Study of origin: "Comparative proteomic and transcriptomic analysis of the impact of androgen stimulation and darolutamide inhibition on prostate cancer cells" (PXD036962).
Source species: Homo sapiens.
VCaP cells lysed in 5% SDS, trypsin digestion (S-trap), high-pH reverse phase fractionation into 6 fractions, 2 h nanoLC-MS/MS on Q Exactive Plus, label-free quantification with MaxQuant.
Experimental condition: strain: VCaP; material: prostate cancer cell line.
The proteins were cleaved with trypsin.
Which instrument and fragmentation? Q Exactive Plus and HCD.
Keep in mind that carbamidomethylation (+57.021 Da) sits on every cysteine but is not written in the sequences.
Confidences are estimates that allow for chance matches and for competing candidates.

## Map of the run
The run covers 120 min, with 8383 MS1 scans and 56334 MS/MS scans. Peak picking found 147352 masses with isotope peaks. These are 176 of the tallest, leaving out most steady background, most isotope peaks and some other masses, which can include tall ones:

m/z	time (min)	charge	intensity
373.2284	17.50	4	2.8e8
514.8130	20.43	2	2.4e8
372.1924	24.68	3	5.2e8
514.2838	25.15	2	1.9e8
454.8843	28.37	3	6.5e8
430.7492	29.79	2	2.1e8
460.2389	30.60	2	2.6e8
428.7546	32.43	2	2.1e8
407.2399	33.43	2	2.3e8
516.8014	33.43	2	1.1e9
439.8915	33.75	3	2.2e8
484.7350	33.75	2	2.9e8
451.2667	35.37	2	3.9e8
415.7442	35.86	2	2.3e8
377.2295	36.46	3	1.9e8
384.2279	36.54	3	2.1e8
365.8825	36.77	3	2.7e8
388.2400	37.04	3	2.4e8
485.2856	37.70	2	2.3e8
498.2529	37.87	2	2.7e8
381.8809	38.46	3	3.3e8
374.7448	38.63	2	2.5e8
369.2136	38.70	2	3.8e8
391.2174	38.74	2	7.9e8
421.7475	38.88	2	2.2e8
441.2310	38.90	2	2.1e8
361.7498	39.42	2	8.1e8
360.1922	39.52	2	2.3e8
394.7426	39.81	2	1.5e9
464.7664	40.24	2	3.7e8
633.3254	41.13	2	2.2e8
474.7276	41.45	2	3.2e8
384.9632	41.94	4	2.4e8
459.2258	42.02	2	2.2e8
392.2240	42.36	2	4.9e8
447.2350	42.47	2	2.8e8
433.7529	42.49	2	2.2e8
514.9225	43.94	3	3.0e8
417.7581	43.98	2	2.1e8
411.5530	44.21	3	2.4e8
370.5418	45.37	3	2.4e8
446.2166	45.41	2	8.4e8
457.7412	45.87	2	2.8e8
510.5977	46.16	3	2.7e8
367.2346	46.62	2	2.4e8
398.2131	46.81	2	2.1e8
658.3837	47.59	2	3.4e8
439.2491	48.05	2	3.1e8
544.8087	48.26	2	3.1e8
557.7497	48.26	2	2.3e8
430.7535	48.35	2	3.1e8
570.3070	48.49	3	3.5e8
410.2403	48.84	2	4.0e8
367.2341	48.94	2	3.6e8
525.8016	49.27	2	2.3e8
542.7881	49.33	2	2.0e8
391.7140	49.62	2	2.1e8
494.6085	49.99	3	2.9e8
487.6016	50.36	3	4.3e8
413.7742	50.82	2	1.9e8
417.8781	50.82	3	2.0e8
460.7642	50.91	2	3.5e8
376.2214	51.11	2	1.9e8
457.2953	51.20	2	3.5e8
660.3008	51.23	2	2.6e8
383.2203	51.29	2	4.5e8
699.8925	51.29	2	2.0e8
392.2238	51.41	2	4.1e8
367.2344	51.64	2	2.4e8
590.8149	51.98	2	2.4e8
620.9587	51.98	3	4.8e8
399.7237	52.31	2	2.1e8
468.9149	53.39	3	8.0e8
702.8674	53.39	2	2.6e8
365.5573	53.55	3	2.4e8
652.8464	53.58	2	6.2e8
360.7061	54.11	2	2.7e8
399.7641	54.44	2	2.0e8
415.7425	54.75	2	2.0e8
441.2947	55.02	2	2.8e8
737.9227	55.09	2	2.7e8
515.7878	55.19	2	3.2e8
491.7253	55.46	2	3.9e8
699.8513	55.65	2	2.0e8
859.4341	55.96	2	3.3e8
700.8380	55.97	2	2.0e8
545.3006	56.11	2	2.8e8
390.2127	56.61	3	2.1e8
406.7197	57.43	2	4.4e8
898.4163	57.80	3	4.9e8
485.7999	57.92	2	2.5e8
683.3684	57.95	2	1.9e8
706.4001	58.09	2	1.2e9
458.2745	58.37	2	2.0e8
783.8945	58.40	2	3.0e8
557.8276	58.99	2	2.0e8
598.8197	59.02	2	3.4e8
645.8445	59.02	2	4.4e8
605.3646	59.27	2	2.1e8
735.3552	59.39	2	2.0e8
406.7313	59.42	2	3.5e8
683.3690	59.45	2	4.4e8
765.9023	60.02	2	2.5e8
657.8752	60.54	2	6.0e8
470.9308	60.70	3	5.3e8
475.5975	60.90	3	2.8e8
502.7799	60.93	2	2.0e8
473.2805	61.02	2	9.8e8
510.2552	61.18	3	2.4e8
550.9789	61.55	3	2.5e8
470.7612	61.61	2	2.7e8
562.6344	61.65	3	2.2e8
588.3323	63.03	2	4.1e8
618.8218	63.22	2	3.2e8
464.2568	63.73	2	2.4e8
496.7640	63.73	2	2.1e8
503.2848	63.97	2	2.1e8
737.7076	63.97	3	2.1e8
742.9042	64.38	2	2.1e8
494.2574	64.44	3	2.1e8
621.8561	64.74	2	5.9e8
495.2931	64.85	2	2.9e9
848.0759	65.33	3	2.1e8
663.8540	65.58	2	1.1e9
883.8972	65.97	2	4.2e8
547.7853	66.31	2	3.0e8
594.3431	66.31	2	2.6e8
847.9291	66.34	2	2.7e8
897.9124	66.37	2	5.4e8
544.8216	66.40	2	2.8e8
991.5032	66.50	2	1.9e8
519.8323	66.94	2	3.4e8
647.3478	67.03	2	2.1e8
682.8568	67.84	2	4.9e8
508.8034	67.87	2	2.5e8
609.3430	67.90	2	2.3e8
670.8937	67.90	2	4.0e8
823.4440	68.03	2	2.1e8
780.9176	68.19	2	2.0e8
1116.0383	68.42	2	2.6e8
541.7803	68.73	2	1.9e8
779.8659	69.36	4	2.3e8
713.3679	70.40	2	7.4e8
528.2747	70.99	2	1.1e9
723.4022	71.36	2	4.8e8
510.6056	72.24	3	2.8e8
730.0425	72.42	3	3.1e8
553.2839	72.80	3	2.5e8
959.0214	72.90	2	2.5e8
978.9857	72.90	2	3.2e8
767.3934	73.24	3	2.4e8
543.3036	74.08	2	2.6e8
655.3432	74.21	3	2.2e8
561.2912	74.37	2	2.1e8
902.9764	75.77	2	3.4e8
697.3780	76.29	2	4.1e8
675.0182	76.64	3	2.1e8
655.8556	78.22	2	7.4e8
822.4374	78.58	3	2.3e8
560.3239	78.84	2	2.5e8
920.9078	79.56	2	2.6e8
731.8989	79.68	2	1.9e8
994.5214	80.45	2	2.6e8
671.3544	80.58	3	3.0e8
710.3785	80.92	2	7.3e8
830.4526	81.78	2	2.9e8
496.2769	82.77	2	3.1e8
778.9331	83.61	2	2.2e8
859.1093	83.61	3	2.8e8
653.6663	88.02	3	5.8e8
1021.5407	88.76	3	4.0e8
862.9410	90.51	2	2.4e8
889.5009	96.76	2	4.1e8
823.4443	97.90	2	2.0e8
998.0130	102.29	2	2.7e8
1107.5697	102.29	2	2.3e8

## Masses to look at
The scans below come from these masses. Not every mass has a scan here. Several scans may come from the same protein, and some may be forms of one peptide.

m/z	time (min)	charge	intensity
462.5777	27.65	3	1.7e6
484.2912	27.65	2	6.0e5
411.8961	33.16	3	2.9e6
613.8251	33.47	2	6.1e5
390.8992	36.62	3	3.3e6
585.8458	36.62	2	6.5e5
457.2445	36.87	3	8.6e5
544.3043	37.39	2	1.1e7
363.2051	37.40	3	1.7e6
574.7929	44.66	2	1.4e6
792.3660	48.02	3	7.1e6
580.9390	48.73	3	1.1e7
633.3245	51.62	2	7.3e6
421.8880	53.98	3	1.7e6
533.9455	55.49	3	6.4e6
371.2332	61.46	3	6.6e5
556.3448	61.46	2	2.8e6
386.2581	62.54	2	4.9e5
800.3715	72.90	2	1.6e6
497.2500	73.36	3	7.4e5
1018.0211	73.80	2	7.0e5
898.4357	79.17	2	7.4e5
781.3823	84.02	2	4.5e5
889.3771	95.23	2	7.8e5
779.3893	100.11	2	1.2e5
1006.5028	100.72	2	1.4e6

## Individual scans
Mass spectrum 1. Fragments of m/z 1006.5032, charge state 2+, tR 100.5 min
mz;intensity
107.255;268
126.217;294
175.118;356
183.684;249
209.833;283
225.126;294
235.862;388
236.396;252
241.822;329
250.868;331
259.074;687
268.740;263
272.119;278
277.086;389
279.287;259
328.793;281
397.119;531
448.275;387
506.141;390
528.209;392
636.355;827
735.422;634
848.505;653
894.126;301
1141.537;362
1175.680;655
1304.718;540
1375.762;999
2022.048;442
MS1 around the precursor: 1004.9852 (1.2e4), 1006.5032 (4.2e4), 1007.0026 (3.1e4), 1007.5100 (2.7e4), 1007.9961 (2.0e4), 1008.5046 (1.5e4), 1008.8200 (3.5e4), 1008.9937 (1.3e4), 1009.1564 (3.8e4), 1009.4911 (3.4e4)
Peak assignments:
ion	m/z
y4	448.275
y6 +TS	636.355
y7 +V	735.422
y8 +I	848.505
y11 +DVI	1175.680
y12 +E	1304.718
y13 +A	1375.762
b2 +EM(+15.99)	277.086
b2-H2O	259.074
b4-H2O	506.141
Call: EM(+15.99)SCIAEDVIIVTSSLTK
Match probability: 90%
Lower-ranked matches: none

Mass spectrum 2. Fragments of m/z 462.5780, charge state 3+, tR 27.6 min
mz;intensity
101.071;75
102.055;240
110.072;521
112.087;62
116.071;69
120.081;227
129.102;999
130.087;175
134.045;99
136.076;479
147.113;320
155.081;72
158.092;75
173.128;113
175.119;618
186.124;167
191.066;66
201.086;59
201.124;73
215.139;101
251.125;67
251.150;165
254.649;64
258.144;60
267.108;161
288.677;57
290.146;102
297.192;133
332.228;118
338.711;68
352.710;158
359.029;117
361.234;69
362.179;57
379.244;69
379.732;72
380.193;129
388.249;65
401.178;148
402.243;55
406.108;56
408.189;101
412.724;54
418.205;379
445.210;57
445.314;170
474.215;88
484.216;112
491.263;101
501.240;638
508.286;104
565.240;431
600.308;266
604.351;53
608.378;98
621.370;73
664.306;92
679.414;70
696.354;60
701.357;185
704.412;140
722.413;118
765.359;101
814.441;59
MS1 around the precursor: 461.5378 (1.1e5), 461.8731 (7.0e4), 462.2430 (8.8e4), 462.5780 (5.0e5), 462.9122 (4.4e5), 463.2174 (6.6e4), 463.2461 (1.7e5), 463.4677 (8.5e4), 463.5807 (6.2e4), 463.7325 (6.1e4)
Peak assignments:
ion	m/z
y1 +R	175.119
y2 +D	290.146
y3 +Q	418.205
y4 +M(+15.99)	565.240
y5 +V	664.306
y6 +T	765.359
b3 +KLH	379.244
b4 +E	508.286
b4^2	254.649
b5 +L	621.370
b6 +T	722.413
y1-NH3	158.092
y3-NH3	401.178
y4-CH4SO	501.240
y5-CH4SO	600.308
y6-CH4SO	701.357
y7-CH4SO	814.441
b3-H2O	361.234
b4-NH3	491.263
b5-NH3	604.351
b6-H2O	704.412
b6-H2O^2	352.710
b7-H2O^2	402.243
internal LHE-H2O	362.179
internal LHE	380.193
immonium Q	101.071
immonium E	102.055
immonium H	110.072
immonium R-NH3	112.087
Call: KLHELTVM(+15.99)QDR
Match probability: 99%
Lower-ranked matches: none

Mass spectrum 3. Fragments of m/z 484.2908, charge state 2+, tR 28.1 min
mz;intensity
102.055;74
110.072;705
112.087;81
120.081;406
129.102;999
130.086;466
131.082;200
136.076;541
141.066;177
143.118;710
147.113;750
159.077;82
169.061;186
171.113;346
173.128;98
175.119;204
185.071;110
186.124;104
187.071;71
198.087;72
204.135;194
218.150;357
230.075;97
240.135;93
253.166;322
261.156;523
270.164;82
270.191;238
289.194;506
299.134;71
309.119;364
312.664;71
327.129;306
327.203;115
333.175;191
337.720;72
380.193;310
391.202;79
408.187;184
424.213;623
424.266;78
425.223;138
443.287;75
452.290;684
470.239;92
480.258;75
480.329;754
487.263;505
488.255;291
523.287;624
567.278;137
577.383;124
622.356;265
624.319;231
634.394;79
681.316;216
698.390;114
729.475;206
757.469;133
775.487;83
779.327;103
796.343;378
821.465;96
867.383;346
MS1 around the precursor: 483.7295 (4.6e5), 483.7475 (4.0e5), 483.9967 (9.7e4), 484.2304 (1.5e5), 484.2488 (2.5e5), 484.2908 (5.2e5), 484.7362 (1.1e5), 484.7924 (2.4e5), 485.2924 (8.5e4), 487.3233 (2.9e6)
Peak assignments:
ion	m/z
y1 +K	147.113
y3 +PM(+15.99)	391.202
y4 +P	488.255
y6 +PL	698.390
b2 +IR	270.191
b4 +PL	480.329
b5 +P	577.383
b5^2	289.194
b6^2 +P	337.720
b7 +M(+15.99)	821.465
y1-H2O	129.102
y1-NH3	130.086
y3-CH4SO	327.203
y6-CH4SO	634.394
b2-NH3	253.166
b7-CH4SO	757.469
precursor-CH4SO^2	452.290
immonium R-NH3	112.087
Call: IRPLPPM(+15.99)K
Match probability: 99%
Lower-ranked matches: none

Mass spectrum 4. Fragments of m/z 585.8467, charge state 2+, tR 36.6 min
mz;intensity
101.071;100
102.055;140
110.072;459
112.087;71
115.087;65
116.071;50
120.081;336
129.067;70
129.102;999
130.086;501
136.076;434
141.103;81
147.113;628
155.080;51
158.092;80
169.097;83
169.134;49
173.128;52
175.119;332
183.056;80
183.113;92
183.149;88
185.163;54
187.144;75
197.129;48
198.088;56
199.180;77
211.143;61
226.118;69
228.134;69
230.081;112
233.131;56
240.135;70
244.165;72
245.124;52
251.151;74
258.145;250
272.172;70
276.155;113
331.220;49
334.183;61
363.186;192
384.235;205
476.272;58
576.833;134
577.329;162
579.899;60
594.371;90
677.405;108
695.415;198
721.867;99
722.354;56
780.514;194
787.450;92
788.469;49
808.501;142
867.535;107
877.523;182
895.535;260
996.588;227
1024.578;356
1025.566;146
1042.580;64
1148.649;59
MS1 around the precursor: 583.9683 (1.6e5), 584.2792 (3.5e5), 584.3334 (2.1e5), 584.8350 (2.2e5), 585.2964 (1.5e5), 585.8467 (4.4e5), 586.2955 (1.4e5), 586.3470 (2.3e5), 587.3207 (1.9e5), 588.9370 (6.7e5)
Peak assignments:
ion	m/z
y1 +K	147.113
y2 +E	276.155
y3 +S	363.186
y4 +L	476.272
y7 +PLT	787.450
b2 +LN	228.134
b3 +R	384.235
b5 +PL	594.371
b6 +T	695.415
b7 +L	808.501
b8 +S	895.535
b9 +E	1024.578
y1-H2O	129.102
y1-NH3	130.086
y2-H2O	258.145
b6-H2O	677.405
b8-H2O	877.523
a8	867.535
a9	996.588
precursor-H2O^2	576.833
immonium E	102.055
immonium R-NH3	112.087
precursor-H2O^2+i	577.329
Call: LNRPLTLSEK
Match probability: 99%
Lower-ranked matches: none

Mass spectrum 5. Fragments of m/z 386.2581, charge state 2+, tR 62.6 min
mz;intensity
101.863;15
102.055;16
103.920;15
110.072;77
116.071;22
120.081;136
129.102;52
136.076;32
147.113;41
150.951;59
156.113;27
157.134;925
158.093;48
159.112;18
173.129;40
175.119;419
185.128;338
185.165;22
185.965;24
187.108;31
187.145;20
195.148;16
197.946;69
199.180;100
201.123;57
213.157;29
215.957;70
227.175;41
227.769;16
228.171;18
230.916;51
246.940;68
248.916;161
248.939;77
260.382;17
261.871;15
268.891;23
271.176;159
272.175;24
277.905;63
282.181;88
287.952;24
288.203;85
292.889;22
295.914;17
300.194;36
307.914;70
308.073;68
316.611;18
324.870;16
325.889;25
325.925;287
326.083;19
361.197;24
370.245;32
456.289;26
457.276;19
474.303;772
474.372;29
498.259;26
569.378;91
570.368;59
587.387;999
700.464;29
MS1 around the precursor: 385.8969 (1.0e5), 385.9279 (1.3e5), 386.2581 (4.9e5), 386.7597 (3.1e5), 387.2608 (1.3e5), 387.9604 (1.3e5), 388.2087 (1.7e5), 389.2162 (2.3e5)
Peak assignments:
ion	m/z
y1 +R	175.119
y2 +L	288.203
y4 +SV	474.303
y5 +L	587.387
b2 +AL	185.128
y1-NH3	158.093
y2-NH3	271.176
y3-NH3	370.245
y4-H2O	456.289
y4-NH3	457.276
y5-H2O	569.378
a2	157.134
internal SV-CO	159.112
internal LS-CO	173.129
internal SV	187.108
internal LL-CO	199.180
internal LS	201.123
internal LL	227.175
internal LSV-H2O	282.181
internal LSV	300.194
Call: ALLSVLR
Match probability: 85%
Lower-ranked matches: ALLSVIR, 15%
I/L variants: identical fragment masses.

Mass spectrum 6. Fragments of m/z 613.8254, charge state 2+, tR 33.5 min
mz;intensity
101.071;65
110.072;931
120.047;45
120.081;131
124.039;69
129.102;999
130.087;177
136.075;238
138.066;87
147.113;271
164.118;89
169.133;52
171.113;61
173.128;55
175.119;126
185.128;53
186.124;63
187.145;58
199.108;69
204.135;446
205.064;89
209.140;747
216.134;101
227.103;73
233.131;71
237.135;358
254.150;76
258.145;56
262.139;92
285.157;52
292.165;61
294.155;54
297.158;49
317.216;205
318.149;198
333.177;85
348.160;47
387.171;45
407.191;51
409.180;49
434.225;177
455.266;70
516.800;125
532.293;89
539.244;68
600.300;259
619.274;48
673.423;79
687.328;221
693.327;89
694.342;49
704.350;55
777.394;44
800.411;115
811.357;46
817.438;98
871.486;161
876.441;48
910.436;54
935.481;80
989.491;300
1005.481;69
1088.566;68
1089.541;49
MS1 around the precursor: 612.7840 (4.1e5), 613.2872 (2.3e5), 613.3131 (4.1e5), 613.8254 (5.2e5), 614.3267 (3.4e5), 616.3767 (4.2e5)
Peak assignments:
ion	m/z
y1 +K	147.113
y2 +G	204.135
y3 +L	317.216
y7	673.423
y9 +DM(+15.99)	935.481
y10^2 +K	532.293
b2 +YK	292.165
b3 +D	407.191
b7	811.357
b8 +V	910.436
y1-H2O	129.102
y1-NH3	130.087
y2-H2O	186.124
y9-CH4SO	871.486
immonium Y	136.075
Call: YKDM(+15.99)GTVVLGK
Match probability: 99%
Lower-ranked matches: none

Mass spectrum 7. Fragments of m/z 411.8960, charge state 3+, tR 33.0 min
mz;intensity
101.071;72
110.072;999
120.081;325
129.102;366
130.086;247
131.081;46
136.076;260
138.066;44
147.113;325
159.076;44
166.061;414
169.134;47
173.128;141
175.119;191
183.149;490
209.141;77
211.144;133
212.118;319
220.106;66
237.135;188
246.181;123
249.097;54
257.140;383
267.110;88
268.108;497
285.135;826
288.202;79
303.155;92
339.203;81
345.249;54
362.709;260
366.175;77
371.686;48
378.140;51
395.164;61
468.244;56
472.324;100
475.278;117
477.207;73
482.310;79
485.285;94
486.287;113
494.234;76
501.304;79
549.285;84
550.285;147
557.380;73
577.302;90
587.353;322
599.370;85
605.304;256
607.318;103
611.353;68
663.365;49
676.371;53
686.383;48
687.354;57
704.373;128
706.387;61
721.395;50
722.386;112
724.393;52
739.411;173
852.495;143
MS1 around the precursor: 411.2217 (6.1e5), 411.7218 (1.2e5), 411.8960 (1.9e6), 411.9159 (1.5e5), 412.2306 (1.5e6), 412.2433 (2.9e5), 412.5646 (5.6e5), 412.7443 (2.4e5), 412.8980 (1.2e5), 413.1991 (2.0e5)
Peak assignments:
ion	m/z
y1 +K	147.113
y2 +V	246.181
y3 +V	345.249
y3^2	173.128
y4 +H	482.310
y5 +E	611.353
y6 +Q	739.411
y7 +L	852.495
y8^2 +P	475.278
b2 +FH	285.135
y1-H2O	129.102
y1-NH3	130.086
y6-H2O	721.395
y6-NH3	722.386
a2	257.140
internal PLQ	339.203
internal EHV	366.175
internal QEH	395.164
internal PLQE	468.244
internal QEHV	494.234
internal PLQEH	605.304
internal PLQEHV	704.373
immonium Q	101.071
immonium H	110.072
immonium F	120.081
Call: FHPLQEHVVK
Match probability: 99%
Lower-ranked matches: none

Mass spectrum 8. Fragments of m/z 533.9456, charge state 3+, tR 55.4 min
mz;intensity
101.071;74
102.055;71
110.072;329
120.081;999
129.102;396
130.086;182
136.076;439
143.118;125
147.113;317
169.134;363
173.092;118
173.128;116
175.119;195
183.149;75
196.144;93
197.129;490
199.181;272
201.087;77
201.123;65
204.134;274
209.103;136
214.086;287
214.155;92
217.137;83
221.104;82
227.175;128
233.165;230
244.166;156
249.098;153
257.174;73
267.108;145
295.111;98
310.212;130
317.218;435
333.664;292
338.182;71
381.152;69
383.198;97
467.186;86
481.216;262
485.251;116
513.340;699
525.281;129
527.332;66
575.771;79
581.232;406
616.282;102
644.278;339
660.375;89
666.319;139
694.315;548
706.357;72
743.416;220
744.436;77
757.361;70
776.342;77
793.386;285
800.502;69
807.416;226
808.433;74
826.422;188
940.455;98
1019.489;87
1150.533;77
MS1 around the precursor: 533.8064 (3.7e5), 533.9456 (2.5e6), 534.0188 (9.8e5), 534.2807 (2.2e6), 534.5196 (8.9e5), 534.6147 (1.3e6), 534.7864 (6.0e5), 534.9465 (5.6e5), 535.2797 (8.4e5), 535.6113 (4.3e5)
Peak assignments:
ion	m/z
y1 +K	147.113
y2 +G	204.134
y3 +I	317.218
y5 +PV	513.340
y5^2	257.174
y6 +M(+15.99)	660.375
b2 +AE	201.087
b4 +EH	467.186
b5 +N	581.232
b6 +I	694.315
b7 +V	793.386
b8 +F	940.455
y1-H2O	129.102
y1-NH3	130.086
a2	173.092
a6	666.319
internal PV-CO	169.134
internal PV	197.129
internal EH-H2O	249.098
internal EH	267.108
internal FM(+15.99)	295.111
internal PVI	310.212
internal EHN	381.152
immonium E	102.055
immonium H	110.072
immonium F	120.081
Call: AEEHNIVFM(+15.99)PVIGK
Match probability: 99%
Lower-ranked matches: none

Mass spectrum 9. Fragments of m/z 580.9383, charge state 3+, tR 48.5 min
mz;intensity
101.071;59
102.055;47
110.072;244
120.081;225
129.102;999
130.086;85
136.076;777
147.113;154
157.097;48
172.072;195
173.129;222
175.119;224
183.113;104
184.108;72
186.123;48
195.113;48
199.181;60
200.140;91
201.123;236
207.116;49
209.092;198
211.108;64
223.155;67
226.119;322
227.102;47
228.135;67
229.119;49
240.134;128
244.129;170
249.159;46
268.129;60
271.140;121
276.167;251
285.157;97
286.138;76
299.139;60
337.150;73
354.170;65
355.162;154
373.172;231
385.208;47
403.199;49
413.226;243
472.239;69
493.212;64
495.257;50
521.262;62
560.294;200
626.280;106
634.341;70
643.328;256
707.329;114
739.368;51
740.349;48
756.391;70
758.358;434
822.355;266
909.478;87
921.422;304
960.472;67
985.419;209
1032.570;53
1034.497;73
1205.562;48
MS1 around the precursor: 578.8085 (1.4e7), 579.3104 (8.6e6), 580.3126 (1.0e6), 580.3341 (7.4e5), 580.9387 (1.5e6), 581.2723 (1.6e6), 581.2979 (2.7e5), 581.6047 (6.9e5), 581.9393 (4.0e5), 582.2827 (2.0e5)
Peak assignments:
ion	m/z
y1 +R	175.119
y2 +T	276.167
y3 +H	413.226
y3^2	207.116
y4 +F	560.294
y5 +M(+15.99)	707.329
y5^2	354.170
y6 +D	822.355
y7 +Y	985.419
y7^2	493.212
b2 +DK	244.129
b3 +E	373.172
b4 +V	472.239
b7 +GNL	756.391
y5-CH4SO	643.328
y6-CH4SO	758.358
y7-CH4SO	921.422
y10-CH4SO	1205.562
b2-H2O	226.119
b2-NH3	227.102
b3-H2O	355.162
b6-NH3	626.280
b7-NH3	739.368
internal VG-CO	129.102
internal VG	157.097
internal GN	172.072
internal NL-CO	200.140
internal EV-CO	201.123
internal EV-H2O	211.108
internal NL	228.135
internal EV	229.119
internal EVG-H2O	268.129
internal VGN	271.140
internal GNL	285.157
internal EVG	286.138
immonium E	102.055
immonium H	110.072
immonium F	120.081
immonium Y	136.076
Call: DKEVGNLYDM(+15.99)FHTR
Match probability: 99%
Lower-ranked matches: none

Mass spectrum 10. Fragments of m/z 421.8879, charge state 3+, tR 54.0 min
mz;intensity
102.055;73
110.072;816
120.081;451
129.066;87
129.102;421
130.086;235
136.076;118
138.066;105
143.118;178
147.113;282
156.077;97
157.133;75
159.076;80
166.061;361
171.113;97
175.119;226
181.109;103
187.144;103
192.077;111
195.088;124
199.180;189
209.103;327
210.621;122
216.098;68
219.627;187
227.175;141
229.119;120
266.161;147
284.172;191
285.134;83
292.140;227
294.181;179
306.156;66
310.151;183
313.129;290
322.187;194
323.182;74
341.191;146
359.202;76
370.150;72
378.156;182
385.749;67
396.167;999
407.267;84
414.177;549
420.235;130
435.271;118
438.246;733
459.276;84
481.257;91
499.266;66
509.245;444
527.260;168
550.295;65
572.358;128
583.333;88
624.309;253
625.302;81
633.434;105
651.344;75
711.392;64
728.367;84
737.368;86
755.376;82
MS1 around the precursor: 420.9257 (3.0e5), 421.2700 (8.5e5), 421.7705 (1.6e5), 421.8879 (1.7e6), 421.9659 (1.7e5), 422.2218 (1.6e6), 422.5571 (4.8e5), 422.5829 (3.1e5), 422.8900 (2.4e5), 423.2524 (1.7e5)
Peak assignments:
ion	m/z
y1 +K	147.113
y2 +H	284.172
y3 +G	341.191
y4 +P	438.246
y4^2	219.627
y6 +DA	624.309
b1 +(+27.99)-H	166.061
b2 +F	313.129
b3 +T	414.177
b4 +I	527.260
b6 +LD	755.376
y1-H2O	129.102
y1-NH3	130.086
y2-H2O	266.161
y3-H2O	323.182
y4-H2O	420.235
b3-H2O	396.167
b4-H2O	509.245
b6-H2O	737.368
a1	138.066
a2	285.134
a4	499.266
internal GH	195.088
internal IL-CO	199.180
internal IL	227.175
internal LD	229.119
internal PGH	292.140
immonium H	110.072
immonium F	120.081
Call: (+27.99)-HFTILDAPGHK
Match probability: 90%
Lower-ranked matches: none

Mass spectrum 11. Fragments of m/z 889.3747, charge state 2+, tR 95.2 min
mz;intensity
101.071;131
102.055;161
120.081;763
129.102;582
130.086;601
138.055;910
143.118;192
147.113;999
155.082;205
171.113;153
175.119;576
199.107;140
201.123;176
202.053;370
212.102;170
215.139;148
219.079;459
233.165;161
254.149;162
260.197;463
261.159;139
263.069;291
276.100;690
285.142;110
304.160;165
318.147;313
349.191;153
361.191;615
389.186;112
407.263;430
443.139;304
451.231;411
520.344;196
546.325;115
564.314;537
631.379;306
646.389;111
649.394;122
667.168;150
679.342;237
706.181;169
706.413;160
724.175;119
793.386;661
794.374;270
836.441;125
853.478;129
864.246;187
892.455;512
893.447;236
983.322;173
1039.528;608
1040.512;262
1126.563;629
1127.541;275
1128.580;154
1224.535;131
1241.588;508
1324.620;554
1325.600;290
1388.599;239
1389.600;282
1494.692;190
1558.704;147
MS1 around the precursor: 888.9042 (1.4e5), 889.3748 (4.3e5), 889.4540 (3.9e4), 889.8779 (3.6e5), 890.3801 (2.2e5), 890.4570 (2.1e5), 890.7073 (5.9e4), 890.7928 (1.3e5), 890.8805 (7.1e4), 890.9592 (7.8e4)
Peak assignments: no ion series assigned
Call: unknown

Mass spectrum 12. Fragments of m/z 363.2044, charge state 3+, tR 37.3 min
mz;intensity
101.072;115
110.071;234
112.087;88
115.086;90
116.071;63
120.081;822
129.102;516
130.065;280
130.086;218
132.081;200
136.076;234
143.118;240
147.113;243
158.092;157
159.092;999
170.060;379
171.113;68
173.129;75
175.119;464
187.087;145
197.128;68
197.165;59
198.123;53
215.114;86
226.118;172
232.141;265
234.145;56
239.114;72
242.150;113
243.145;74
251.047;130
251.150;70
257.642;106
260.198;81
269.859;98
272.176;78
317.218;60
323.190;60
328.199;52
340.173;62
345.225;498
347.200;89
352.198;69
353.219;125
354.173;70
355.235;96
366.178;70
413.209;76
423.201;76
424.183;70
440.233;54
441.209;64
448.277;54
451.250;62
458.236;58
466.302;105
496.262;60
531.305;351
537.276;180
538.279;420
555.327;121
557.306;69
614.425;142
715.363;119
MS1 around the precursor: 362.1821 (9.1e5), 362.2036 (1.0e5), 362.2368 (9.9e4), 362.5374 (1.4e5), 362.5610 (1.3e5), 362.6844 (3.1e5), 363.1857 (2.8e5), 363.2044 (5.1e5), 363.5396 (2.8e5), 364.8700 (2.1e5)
Peak assignments:
ion	m/z
y1 +R	175.119
y2 +G	232.141
y3 +L	345.225
y4 +W	531.305
b2 +KN	243.145
b4 +SQ	458.236
b5 +V	557.306
y1-NH3	158.092
y2-NH3	215.114
y3-NH3	328.199
y4-NH3^2	257.642
b2-NH3	226.118
b4-NH3	441.209
immonium Q	101.072
immonium R-NH3	112.087
immonium W	159.092
Call: KNSQVWLGR
Match probability: 99%
Lower-ranked matches: none

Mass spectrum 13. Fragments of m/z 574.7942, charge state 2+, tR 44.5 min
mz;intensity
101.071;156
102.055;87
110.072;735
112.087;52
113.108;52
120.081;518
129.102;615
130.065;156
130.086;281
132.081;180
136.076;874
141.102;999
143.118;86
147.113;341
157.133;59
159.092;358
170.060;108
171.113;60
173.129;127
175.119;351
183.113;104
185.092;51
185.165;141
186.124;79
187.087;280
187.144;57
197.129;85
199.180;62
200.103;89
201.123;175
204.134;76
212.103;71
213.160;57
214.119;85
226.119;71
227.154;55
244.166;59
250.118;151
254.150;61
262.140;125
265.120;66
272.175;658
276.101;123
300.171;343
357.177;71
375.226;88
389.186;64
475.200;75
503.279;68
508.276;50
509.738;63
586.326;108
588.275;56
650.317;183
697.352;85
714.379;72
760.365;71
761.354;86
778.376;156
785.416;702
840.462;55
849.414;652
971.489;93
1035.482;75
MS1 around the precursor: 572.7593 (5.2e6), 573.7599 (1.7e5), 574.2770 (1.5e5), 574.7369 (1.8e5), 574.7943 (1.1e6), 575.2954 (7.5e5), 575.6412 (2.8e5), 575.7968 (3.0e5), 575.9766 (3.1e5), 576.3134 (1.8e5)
Peak assignments:
ion	m/z
y1 +K	147.113
y2 +D	262.140
y3 +I	375.226
y4 +Q	503.279
y5 +M(+15.99)	650.317
y6 +Q	778.376
y7 +A	849.414
b2 +LW	300.171
y1-H2O	129.102
y1-NH3	130.086
y6-CH4SO	714.379
y6-H2O	760.365
y6-NH3	761.354
y7-CH4SO	785.416
y8-CH4SO	971.489
y8-NH3^2	509.738
a2	272.175
internal QID	357.177
internal M(+15.99)QI	389.186
internal AQM(+15.99)Q	475.200
immonium Q	101.071
immonium W	159.092
Call: LWAQM(+15.99)QIDK
Match probability: 99%
Lower-ranked matches: none

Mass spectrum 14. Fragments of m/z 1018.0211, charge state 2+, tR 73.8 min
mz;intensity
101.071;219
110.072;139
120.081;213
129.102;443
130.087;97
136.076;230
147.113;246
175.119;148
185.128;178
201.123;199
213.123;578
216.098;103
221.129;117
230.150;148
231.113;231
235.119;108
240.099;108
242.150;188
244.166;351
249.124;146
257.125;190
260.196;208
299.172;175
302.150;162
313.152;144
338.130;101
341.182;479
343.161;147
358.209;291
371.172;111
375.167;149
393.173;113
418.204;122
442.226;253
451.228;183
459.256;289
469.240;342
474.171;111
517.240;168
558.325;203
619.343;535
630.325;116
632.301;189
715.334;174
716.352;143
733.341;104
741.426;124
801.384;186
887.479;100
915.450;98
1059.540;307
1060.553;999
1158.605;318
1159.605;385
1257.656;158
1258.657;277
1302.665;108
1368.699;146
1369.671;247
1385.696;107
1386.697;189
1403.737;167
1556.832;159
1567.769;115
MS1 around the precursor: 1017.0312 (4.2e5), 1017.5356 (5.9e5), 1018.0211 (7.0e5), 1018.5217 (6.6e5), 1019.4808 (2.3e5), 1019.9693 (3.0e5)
Peak assignments:
ion	m/z
y1 +K	147.113
y2 +L	260.196
y5 +PFD	619.343
y9	1060.553
y12 +TLE	1403.737
b2 +(+27.99)-AL	213.123
b3 +Q	341.182
b4 +Q	469.240
b5 +Y	632.301
b6 +T	733.341
y1-H2O	129.102
y1-NH3	130.087
y12-NH3	1386.697
b4-H2O	451.228
b6-H2O	715.334
a2	185.128
internal QYT-H2O	375.167
internal QYT	393.173
internal PSEK	442.226
immonium Q	101.071
immonium F	120.081
immonium Y	136.076
Call: (+27.99)-ALQQYTLEPSEKPFDLK
Match probability: 85%
Lower-ranked matches: none

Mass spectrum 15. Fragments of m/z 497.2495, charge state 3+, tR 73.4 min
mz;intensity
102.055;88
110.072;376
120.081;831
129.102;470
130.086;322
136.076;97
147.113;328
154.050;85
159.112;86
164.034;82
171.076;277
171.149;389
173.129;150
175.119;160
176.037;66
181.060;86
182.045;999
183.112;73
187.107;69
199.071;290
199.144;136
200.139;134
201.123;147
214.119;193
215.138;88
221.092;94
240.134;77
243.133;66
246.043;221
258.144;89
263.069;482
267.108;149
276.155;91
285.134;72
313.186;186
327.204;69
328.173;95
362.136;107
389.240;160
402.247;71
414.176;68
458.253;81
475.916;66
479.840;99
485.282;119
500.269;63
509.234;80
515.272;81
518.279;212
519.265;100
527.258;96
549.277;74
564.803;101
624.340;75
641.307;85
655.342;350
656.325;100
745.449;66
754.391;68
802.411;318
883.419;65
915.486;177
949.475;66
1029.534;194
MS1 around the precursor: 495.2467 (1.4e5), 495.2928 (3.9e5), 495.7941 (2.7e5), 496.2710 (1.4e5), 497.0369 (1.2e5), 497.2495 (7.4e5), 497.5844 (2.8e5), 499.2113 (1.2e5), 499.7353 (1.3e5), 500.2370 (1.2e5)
Peak assignments:
ion	m/z
y1 +K	147.113
y2 +E	276.155
y3 +L	389.240
y4 +E	518.279
y5 +H	655.342
y5^2	328.173
y6 +F	802.411
y7 +L	915.486
y7^2	458.253
y8 +N	1029.534
y8^2	515.272
y9^2 +V	564.803
b2 +DM(+15.99)	263.069
b3 +V	362.136
y1-H2O	129.102
y1-NH3	130.086
y2-H2O	258.144
y4-H2O	500.269
b2-CH4SO	199.071
precursor-CH4SO^3	475.916
internal VV-CO	171.149
internal VV	199.144
internal VN	214.119
internal EL-CO	215.138
internal EL	243.133
internal HE	267.108
internal FH	285.134
internal VVN	313.186
internal VNL	327.204
internal FHE	414.176
internal HELE	509.234
internal LFHE	527.258
immonium E	102.055
immonium H	110.072
immonium F	120.081
Call: DM(+15.99)VVNLFHELEK
Match probability: 99%
Lower-ranked matches: none

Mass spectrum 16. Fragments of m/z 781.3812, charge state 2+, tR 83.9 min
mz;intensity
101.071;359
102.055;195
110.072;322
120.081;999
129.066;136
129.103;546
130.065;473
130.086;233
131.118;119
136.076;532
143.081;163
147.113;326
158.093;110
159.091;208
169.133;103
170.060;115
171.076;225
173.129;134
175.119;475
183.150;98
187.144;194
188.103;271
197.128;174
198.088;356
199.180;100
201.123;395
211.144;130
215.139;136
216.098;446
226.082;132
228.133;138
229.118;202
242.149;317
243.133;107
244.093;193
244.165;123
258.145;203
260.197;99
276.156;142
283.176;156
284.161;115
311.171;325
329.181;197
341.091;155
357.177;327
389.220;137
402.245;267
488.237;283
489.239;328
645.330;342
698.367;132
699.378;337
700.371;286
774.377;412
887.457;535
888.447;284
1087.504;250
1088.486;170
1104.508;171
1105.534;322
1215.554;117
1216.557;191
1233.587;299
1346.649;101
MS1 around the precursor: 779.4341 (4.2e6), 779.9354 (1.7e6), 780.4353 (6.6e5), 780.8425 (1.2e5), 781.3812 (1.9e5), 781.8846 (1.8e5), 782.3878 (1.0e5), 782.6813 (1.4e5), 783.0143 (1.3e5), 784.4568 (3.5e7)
Peak assignments:
ion	m/z
y1 +R	175.119
y3 +LN	402.245
y5 +NE	645.330
y6 +E	774.377
y7 +L	887.457
y8 +W(+31.99)	1105.534
y9 +Q	1233.587
b2 +NT	216.098
b3 +I	329.181
y1-NH3	158.093
y9-NH3	1216.557
b2-H2O	198.088
b3-H2O	311.171
a2	188.103
internal LEN	357.177
immonium Q	101.071
immonium E	102.055
immonium W	159.091
Call: NTIQW(+31.99)LENELNR
Match probability: 90%
Lower-ranked matches: none

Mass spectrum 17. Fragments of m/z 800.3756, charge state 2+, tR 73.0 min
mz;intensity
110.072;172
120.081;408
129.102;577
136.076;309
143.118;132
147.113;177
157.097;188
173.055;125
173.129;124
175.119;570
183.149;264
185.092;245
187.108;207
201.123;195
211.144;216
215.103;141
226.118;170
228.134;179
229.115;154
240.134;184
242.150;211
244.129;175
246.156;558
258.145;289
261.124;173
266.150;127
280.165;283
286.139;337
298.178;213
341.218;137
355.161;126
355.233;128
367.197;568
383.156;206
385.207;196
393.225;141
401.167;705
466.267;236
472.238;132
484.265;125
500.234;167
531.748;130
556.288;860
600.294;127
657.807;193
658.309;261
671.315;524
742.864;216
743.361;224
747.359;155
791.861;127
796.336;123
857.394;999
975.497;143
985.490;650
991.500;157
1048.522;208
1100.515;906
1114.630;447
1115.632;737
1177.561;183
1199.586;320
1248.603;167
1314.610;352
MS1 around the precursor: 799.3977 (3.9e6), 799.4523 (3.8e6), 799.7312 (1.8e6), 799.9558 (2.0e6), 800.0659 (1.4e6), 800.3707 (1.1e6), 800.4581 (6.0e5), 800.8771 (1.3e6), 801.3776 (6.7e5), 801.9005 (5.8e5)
Peak assignments:
ion	m/z
y1 +R	175.119
y2 +A	246.156
y3 +F	393.225
y4 +Y	556.288
y5 +D	671.315
y6 +W	857.394
y7 +K	985.490
y8 +D	1100.515
y9 +V	1199.586
y9^2	600.294
y10 +D	1314.610
y10^2	657.807
y12^2 +GI	742.864
b2 +N(+0.98)G	173.055
b3 +I	286.139
b4 +D	401.167
b5 +V	500.234
b7 +DK	743.361
b4-H2O	383.156
a3	258.145
a5	472.238
precursor-NH3^2	791.861
internal DV-CO	187.108
internal DV	215.103
internal DK	244.129
internal GIDV	385.207
immonium F	120.081
immonium Y	136.076
y10^2+i	658.309
Call: N(+0.98)GIDVDKWDYFAR
Match probability: 99%
Lower-ranked matches: none

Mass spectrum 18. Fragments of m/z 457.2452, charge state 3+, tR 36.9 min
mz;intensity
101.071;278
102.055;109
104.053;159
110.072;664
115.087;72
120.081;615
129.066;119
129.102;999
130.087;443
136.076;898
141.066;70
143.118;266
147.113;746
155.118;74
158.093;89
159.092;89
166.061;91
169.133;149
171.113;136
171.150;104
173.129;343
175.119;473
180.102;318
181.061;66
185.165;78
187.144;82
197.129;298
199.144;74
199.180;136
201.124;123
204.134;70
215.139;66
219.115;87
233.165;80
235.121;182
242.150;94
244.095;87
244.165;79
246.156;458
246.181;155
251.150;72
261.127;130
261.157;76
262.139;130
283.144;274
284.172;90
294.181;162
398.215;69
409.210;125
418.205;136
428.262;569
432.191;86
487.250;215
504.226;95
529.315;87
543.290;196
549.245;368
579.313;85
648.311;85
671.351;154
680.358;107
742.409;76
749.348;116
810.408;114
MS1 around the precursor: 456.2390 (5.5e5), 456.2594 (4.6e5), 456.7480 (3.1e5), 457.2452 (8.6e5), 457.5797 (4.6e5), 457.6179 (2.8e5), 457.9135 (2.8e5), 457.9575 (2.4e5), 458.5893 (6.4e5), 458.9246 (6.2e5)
Relative to scan 2, the neutral mass is about 16.00 Da lighter. The peaks in common include scan 2's y1 and y3. Moved by the same mass: scan 2's y4 to 549.245, y5 to 648.311.
Peak assignments:
ion	m/z
y1 +R	175.119
y3 +QD	418.205
y4 +M	549.245
y5 +V	648.311
y1-NH3	158.093
immonium Q	101.071
immonium E	102.055
immonium M	104.053
immonium H	110.072
Call: KLHELTVMQDR
Match probability: 99%
Lower-ranked matches: none

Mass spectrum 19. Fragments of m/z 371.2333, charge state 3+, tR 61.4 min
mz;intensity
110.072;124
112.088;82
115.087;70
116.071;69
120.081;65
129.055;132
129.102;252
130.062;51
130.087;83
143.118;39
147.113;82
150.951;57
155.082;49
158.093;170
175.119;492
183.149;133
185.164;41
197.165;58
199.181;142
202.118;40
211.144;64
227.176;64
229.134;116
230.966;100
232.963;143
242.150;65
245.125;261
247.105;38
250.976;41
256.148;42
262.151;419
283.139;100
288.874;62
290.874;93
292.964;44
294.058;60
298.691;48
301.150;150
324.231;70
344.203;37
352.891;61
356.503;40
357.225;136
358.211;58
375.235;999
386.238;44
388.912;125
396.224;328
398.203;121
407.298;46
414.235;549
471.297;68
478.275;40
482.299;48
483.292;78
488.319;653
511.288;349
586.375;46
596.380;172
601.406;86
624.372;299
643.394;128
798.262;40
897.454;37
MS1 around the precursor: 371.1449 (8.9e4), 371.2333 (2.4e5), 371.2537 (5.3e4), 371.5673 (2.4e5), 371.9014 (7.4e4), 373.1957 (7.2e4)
Peak assignments:
ion	m/z
y1 +R	175.119
y2 +S	262.151
y3 +L	375.235
y4 +L	488.319
y5 +L	601.406
b3 +DGK	301.150
b4 +L	414.235
b5 +P	511.288
b5^2	256.148
b6 +L	624.372
y1-NH3	158.093
y2-NH3	245.125
y3-H2O	357.225
y3-NH3	358.211
y4-NH3	471.297
b3-H2O	283.139
b4-H2O	396.224
a4	386.238
a5	483.292
a6	596.380
internal LP-CO	183.149
internal LL-CO	199.181
internal LP	211.144
internal LL	227.176
internal LPL	324.231
immonium R-NH3	112.088
Call: DGKLPLLLSR
Match probability: 99%
Lower-ranked matches: none

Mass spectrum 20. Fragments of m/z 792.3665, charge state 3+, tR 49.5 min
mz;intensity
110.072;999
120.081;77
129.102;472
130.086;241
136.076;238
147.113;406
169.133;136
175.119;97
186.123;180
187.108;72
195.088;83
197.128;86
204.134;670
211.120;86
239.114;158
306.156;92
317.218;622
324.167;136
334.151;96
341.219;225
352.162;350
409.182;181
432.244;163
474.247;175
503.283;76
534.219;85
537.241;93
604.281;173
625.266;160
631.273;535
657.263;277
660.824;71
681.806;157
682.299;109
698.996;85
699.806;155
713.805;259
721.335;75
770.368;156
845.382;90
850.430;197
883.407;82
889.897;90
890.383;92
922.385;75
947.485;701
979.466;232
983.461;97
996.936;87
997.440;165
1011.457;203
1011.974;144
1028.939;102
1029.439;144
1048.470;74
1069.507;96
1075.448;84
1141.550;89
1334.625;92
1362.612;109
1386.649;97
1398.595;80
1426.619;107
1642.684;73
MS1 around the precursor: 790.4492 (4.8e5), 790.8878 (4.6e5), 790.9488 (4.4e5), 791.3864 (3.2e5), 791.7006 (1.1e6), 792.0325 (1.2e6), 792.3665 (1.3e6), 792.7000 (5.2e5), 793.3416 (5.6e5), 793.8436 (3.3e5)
Peak assignments:
ion	m/z
y1 +K	147.113
y4 +DQI	503.283
y7 +EFA	850.430
y8 +P	947.485
y8^2	474.247
y1-H2O	129.102
y1-NH3	130.086
immonium H	110.072
immonium F	120.081
Call: KAHNIEDDSRM(+15.99)N(+0.98)PEFADQIK
Match probability: 25%
Lower-ranked matches: KAHN(+0.98)IEDDSRM(+15.99)NPEFADQIK, 25%
Positional isomers that this scan does not fully resolve.

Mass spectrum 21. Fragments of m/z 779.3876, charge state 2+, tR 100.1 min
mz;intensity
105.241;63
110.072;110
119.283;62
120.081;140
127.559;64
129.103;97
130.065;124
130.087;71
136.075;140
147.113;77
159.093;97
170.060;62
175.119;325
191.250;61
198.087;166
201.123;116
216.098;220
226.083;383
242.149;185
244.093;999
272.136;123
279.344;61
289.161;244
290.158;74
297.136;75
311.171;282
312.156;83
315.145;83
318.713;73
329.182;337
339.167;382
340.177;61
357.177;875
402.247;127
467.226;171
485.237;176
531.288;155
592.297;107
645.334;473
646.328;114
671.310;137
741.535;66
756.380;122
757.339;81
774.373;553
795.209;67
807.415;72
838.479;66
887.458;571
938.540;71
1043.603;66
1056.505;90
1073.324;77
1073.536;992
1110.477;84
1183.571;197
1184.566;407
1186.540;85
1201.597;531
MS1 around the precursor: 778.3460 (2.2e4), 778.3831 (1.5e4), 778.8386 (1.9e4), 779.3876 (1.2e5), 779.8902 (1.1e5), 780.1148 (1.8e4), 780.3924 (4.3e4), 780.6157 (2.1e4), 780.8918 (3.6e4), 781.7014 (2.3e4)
Against scan 16, the neutral mass is about 3.99 Da lighter. Shared peaks include scan 16's y1, y3, y5, y6 and y7.
Peak assignments:
ion	m/z
y1 +R	175.119
y2 +N	289.161
y3 +L	402.247
y4 +E	531.288
y5 +N	645.334
y6 +E	774.373
y7 +L	887.458
y8 +W	1073.536
y9 +Q	1201.597
b2 +(+27.99)-NT	244.093
b3 +I	357.177
b4 +Q	485.237
b5 +W	671.310
y2-NH3	272.136
y6-NH3	757.339
y8-NH3	1056.505
y9-H2O	1183.571
y9-NH3	1184.566
y9-H2O^2	592.297
b2-H2O	226.083
b3-H2O	339.167
b4-H2O	467.226
a2	216.098
a3	329.182
internal IQ	242.149
internal QW	315.145
immonium W	159.093
Call: (+27.99)-NTIQWLENELNR
Match probability: 85%
Lower-ranked matches: none

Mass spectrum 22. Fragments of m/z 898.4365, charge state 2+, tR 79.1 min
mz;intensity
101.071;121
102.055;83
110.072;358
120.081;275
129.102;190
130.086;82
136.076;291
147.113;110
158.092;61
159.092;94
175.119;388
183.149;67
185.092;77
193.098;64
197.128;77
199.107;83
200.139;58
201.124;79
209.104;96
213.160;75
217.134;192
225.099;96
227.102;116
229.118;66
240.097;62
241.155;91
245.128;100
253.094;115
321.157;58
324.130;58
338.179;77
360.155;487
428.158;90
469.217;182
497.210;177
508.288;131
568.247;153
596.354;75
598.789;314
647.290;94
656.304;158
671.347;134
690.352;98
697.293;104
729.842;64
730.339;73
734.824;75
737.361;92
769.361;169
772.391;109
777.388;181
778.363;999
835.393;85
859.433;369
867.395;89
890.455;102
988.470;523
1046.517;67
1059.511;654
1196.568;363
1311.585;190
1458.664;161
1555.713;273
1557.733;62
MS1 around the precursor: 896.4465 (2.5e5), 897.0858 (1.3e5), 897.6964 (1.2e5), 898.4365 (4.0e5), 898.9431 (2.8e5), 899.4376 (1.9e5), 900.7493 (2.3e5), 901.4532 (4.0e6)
Peak assignments:
ion	m/z
y1 +R	175.119
y2 +Y	338.179
y4 +GL	508.288
y5 +Y	671.347
y6 +T	772.391
y7 +S	859.433
y8 +E	988.470
y9 +A	1059.511
y10 +H	1196.568
y10^2	598.789
y11 +D	1311.585
y11^2	656.304
y13 +PF	1555.713
y13^2	778.363
b2 +(+27.99)-LV	241.155
b6	737.361
b8^2 +AE	469.217
b13^2	729.842
y1-NH3	158.092
y2-NH3	321.157
y11-H2O^2	647.290
y13-H2O^2	769.361
a2	213.160
internal VP	197.128
internal HA	209.104
internal PF-CO	217.134
internal DH-CO	225.099
internal PF	245.128
internal DH	253.094
internal DHA	324.130
internal PFD	360.155
internal PFDH	497.210
internal PFDHA	568.247
internal PFDHAE	697.293
immonium E	102.055
immonium H	110.072
immonium F	120.081
immonium Y	136.076
b13^2+i	730.339
Call: (+27.99)-LVPFDHAESTYGLYR
Match probability: 85%
Lower-ranked matches: none

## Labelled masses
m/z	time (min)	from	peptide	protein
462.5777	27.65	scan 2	KLHELTVM(+15.99)QDR	KIF5B
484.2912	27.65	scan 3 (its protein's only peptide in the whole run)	IRPLPPM(+15.99)K	MRPL2 (rests on one peptide)
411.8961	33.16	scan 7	FHPLQEHVVK	SUPT6H
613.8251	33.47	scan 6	YKDM(+15.99)GTVVLGK	GSPT1 (or a close relative)
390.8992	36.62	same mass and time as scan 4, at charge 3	LNRPLTLSEK	ACO2
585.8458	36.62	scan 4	LNRPLTLSEK	ACO2
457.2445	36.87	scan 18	KLHELTVMQDR	KIF5B
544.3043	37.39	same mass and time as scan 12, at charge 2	KNSQVWLGR	KLK2
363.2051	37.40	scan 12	KNSQVWLGR	KLK2
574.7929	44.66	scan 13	LWAQM(+15.99)QIDK	RANBP3
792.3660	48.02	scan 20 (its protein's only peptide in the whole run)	KAHNIEDDSRM(+15.99)N(+0.98)PEFADQIK (only a guess)	ERC2, if the peptide is right (rests on one peptide)
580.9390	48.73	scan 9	DKEVGNLYDM(+15.99)FHTR	SAMHD1
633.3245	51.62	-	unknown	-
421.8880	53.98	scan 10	(+27.99)-HFTILDAPGHK	GSPT1 (or a close relative)
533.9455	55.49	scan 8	AEEHNIVFM(+15.99)PVIGK	TFIP11
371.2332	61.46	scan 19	DGKLPLLLSR	NT5C2
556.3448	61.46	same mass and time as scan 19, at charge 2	DGKLPLLLSR	NT5C2
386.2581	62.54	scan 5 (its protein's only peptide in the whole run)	ALLSVLR	WDFY3 (or a close relative) (rests on one peptide)
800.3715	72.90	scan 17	N(+0.98)GIDVDKWDYFAR	SAMHD1
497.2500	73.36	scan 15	DM(+15.99)VVNLFHELEK	TFIP11
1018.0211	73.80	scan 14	(+27.99)-ALQQYTLEPSEKPFDLK	COPG1
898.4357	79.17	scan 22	(+27.99)-LVPFDHAESTYGLYR	PGLS
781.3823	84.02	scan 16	NTIQW(+31.99)LENELNR	KIF5B
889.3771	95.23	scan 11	unknown	-
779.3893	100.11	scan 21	(+27.99)-NTIQWLENELNR	KIF5B
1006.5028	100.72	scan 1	EM(+15.99)SCIAEDVIIVTSSLTK	COPG1

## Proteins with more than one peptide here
- Scans 1 and 14: 2 peptides of Coatomer subunit gamma-1 (COPG1, Q9Y678). These scans cover residues 94-111 and 561-577 of its 874 residues.
- Scans 2, 16, 18 and 21: 2 peptides of Kinesin-1 heavy chain (KIF5B, P33176). These scans cover residues 356-367 and 764-774 of its 963 residues.
- Scans 6 and 10: 2 peptides of Eukaryotic peptide chain release factor GTP-binding subunit ERF3A (GSPT1, P15170). These scans cover residues 153-163 and 310-320 of its 499 residues. Each could also come from a close relative.
- Scans 8 and 15: 2 peptides of Tuftelin-interacting protein 11 (TFIP11, Q9UBB9). These scans cover residues 347-358 and 781-794 of its 837 residues.
- Scans 9 and 17: 2 peptides of Deoxynucleoside triphosphate triphosphohydrolase SAMHD1 (SAMHD1, Q9Y3Z3). These scans cover residues 306-318 and 353-366 of its 626 residues.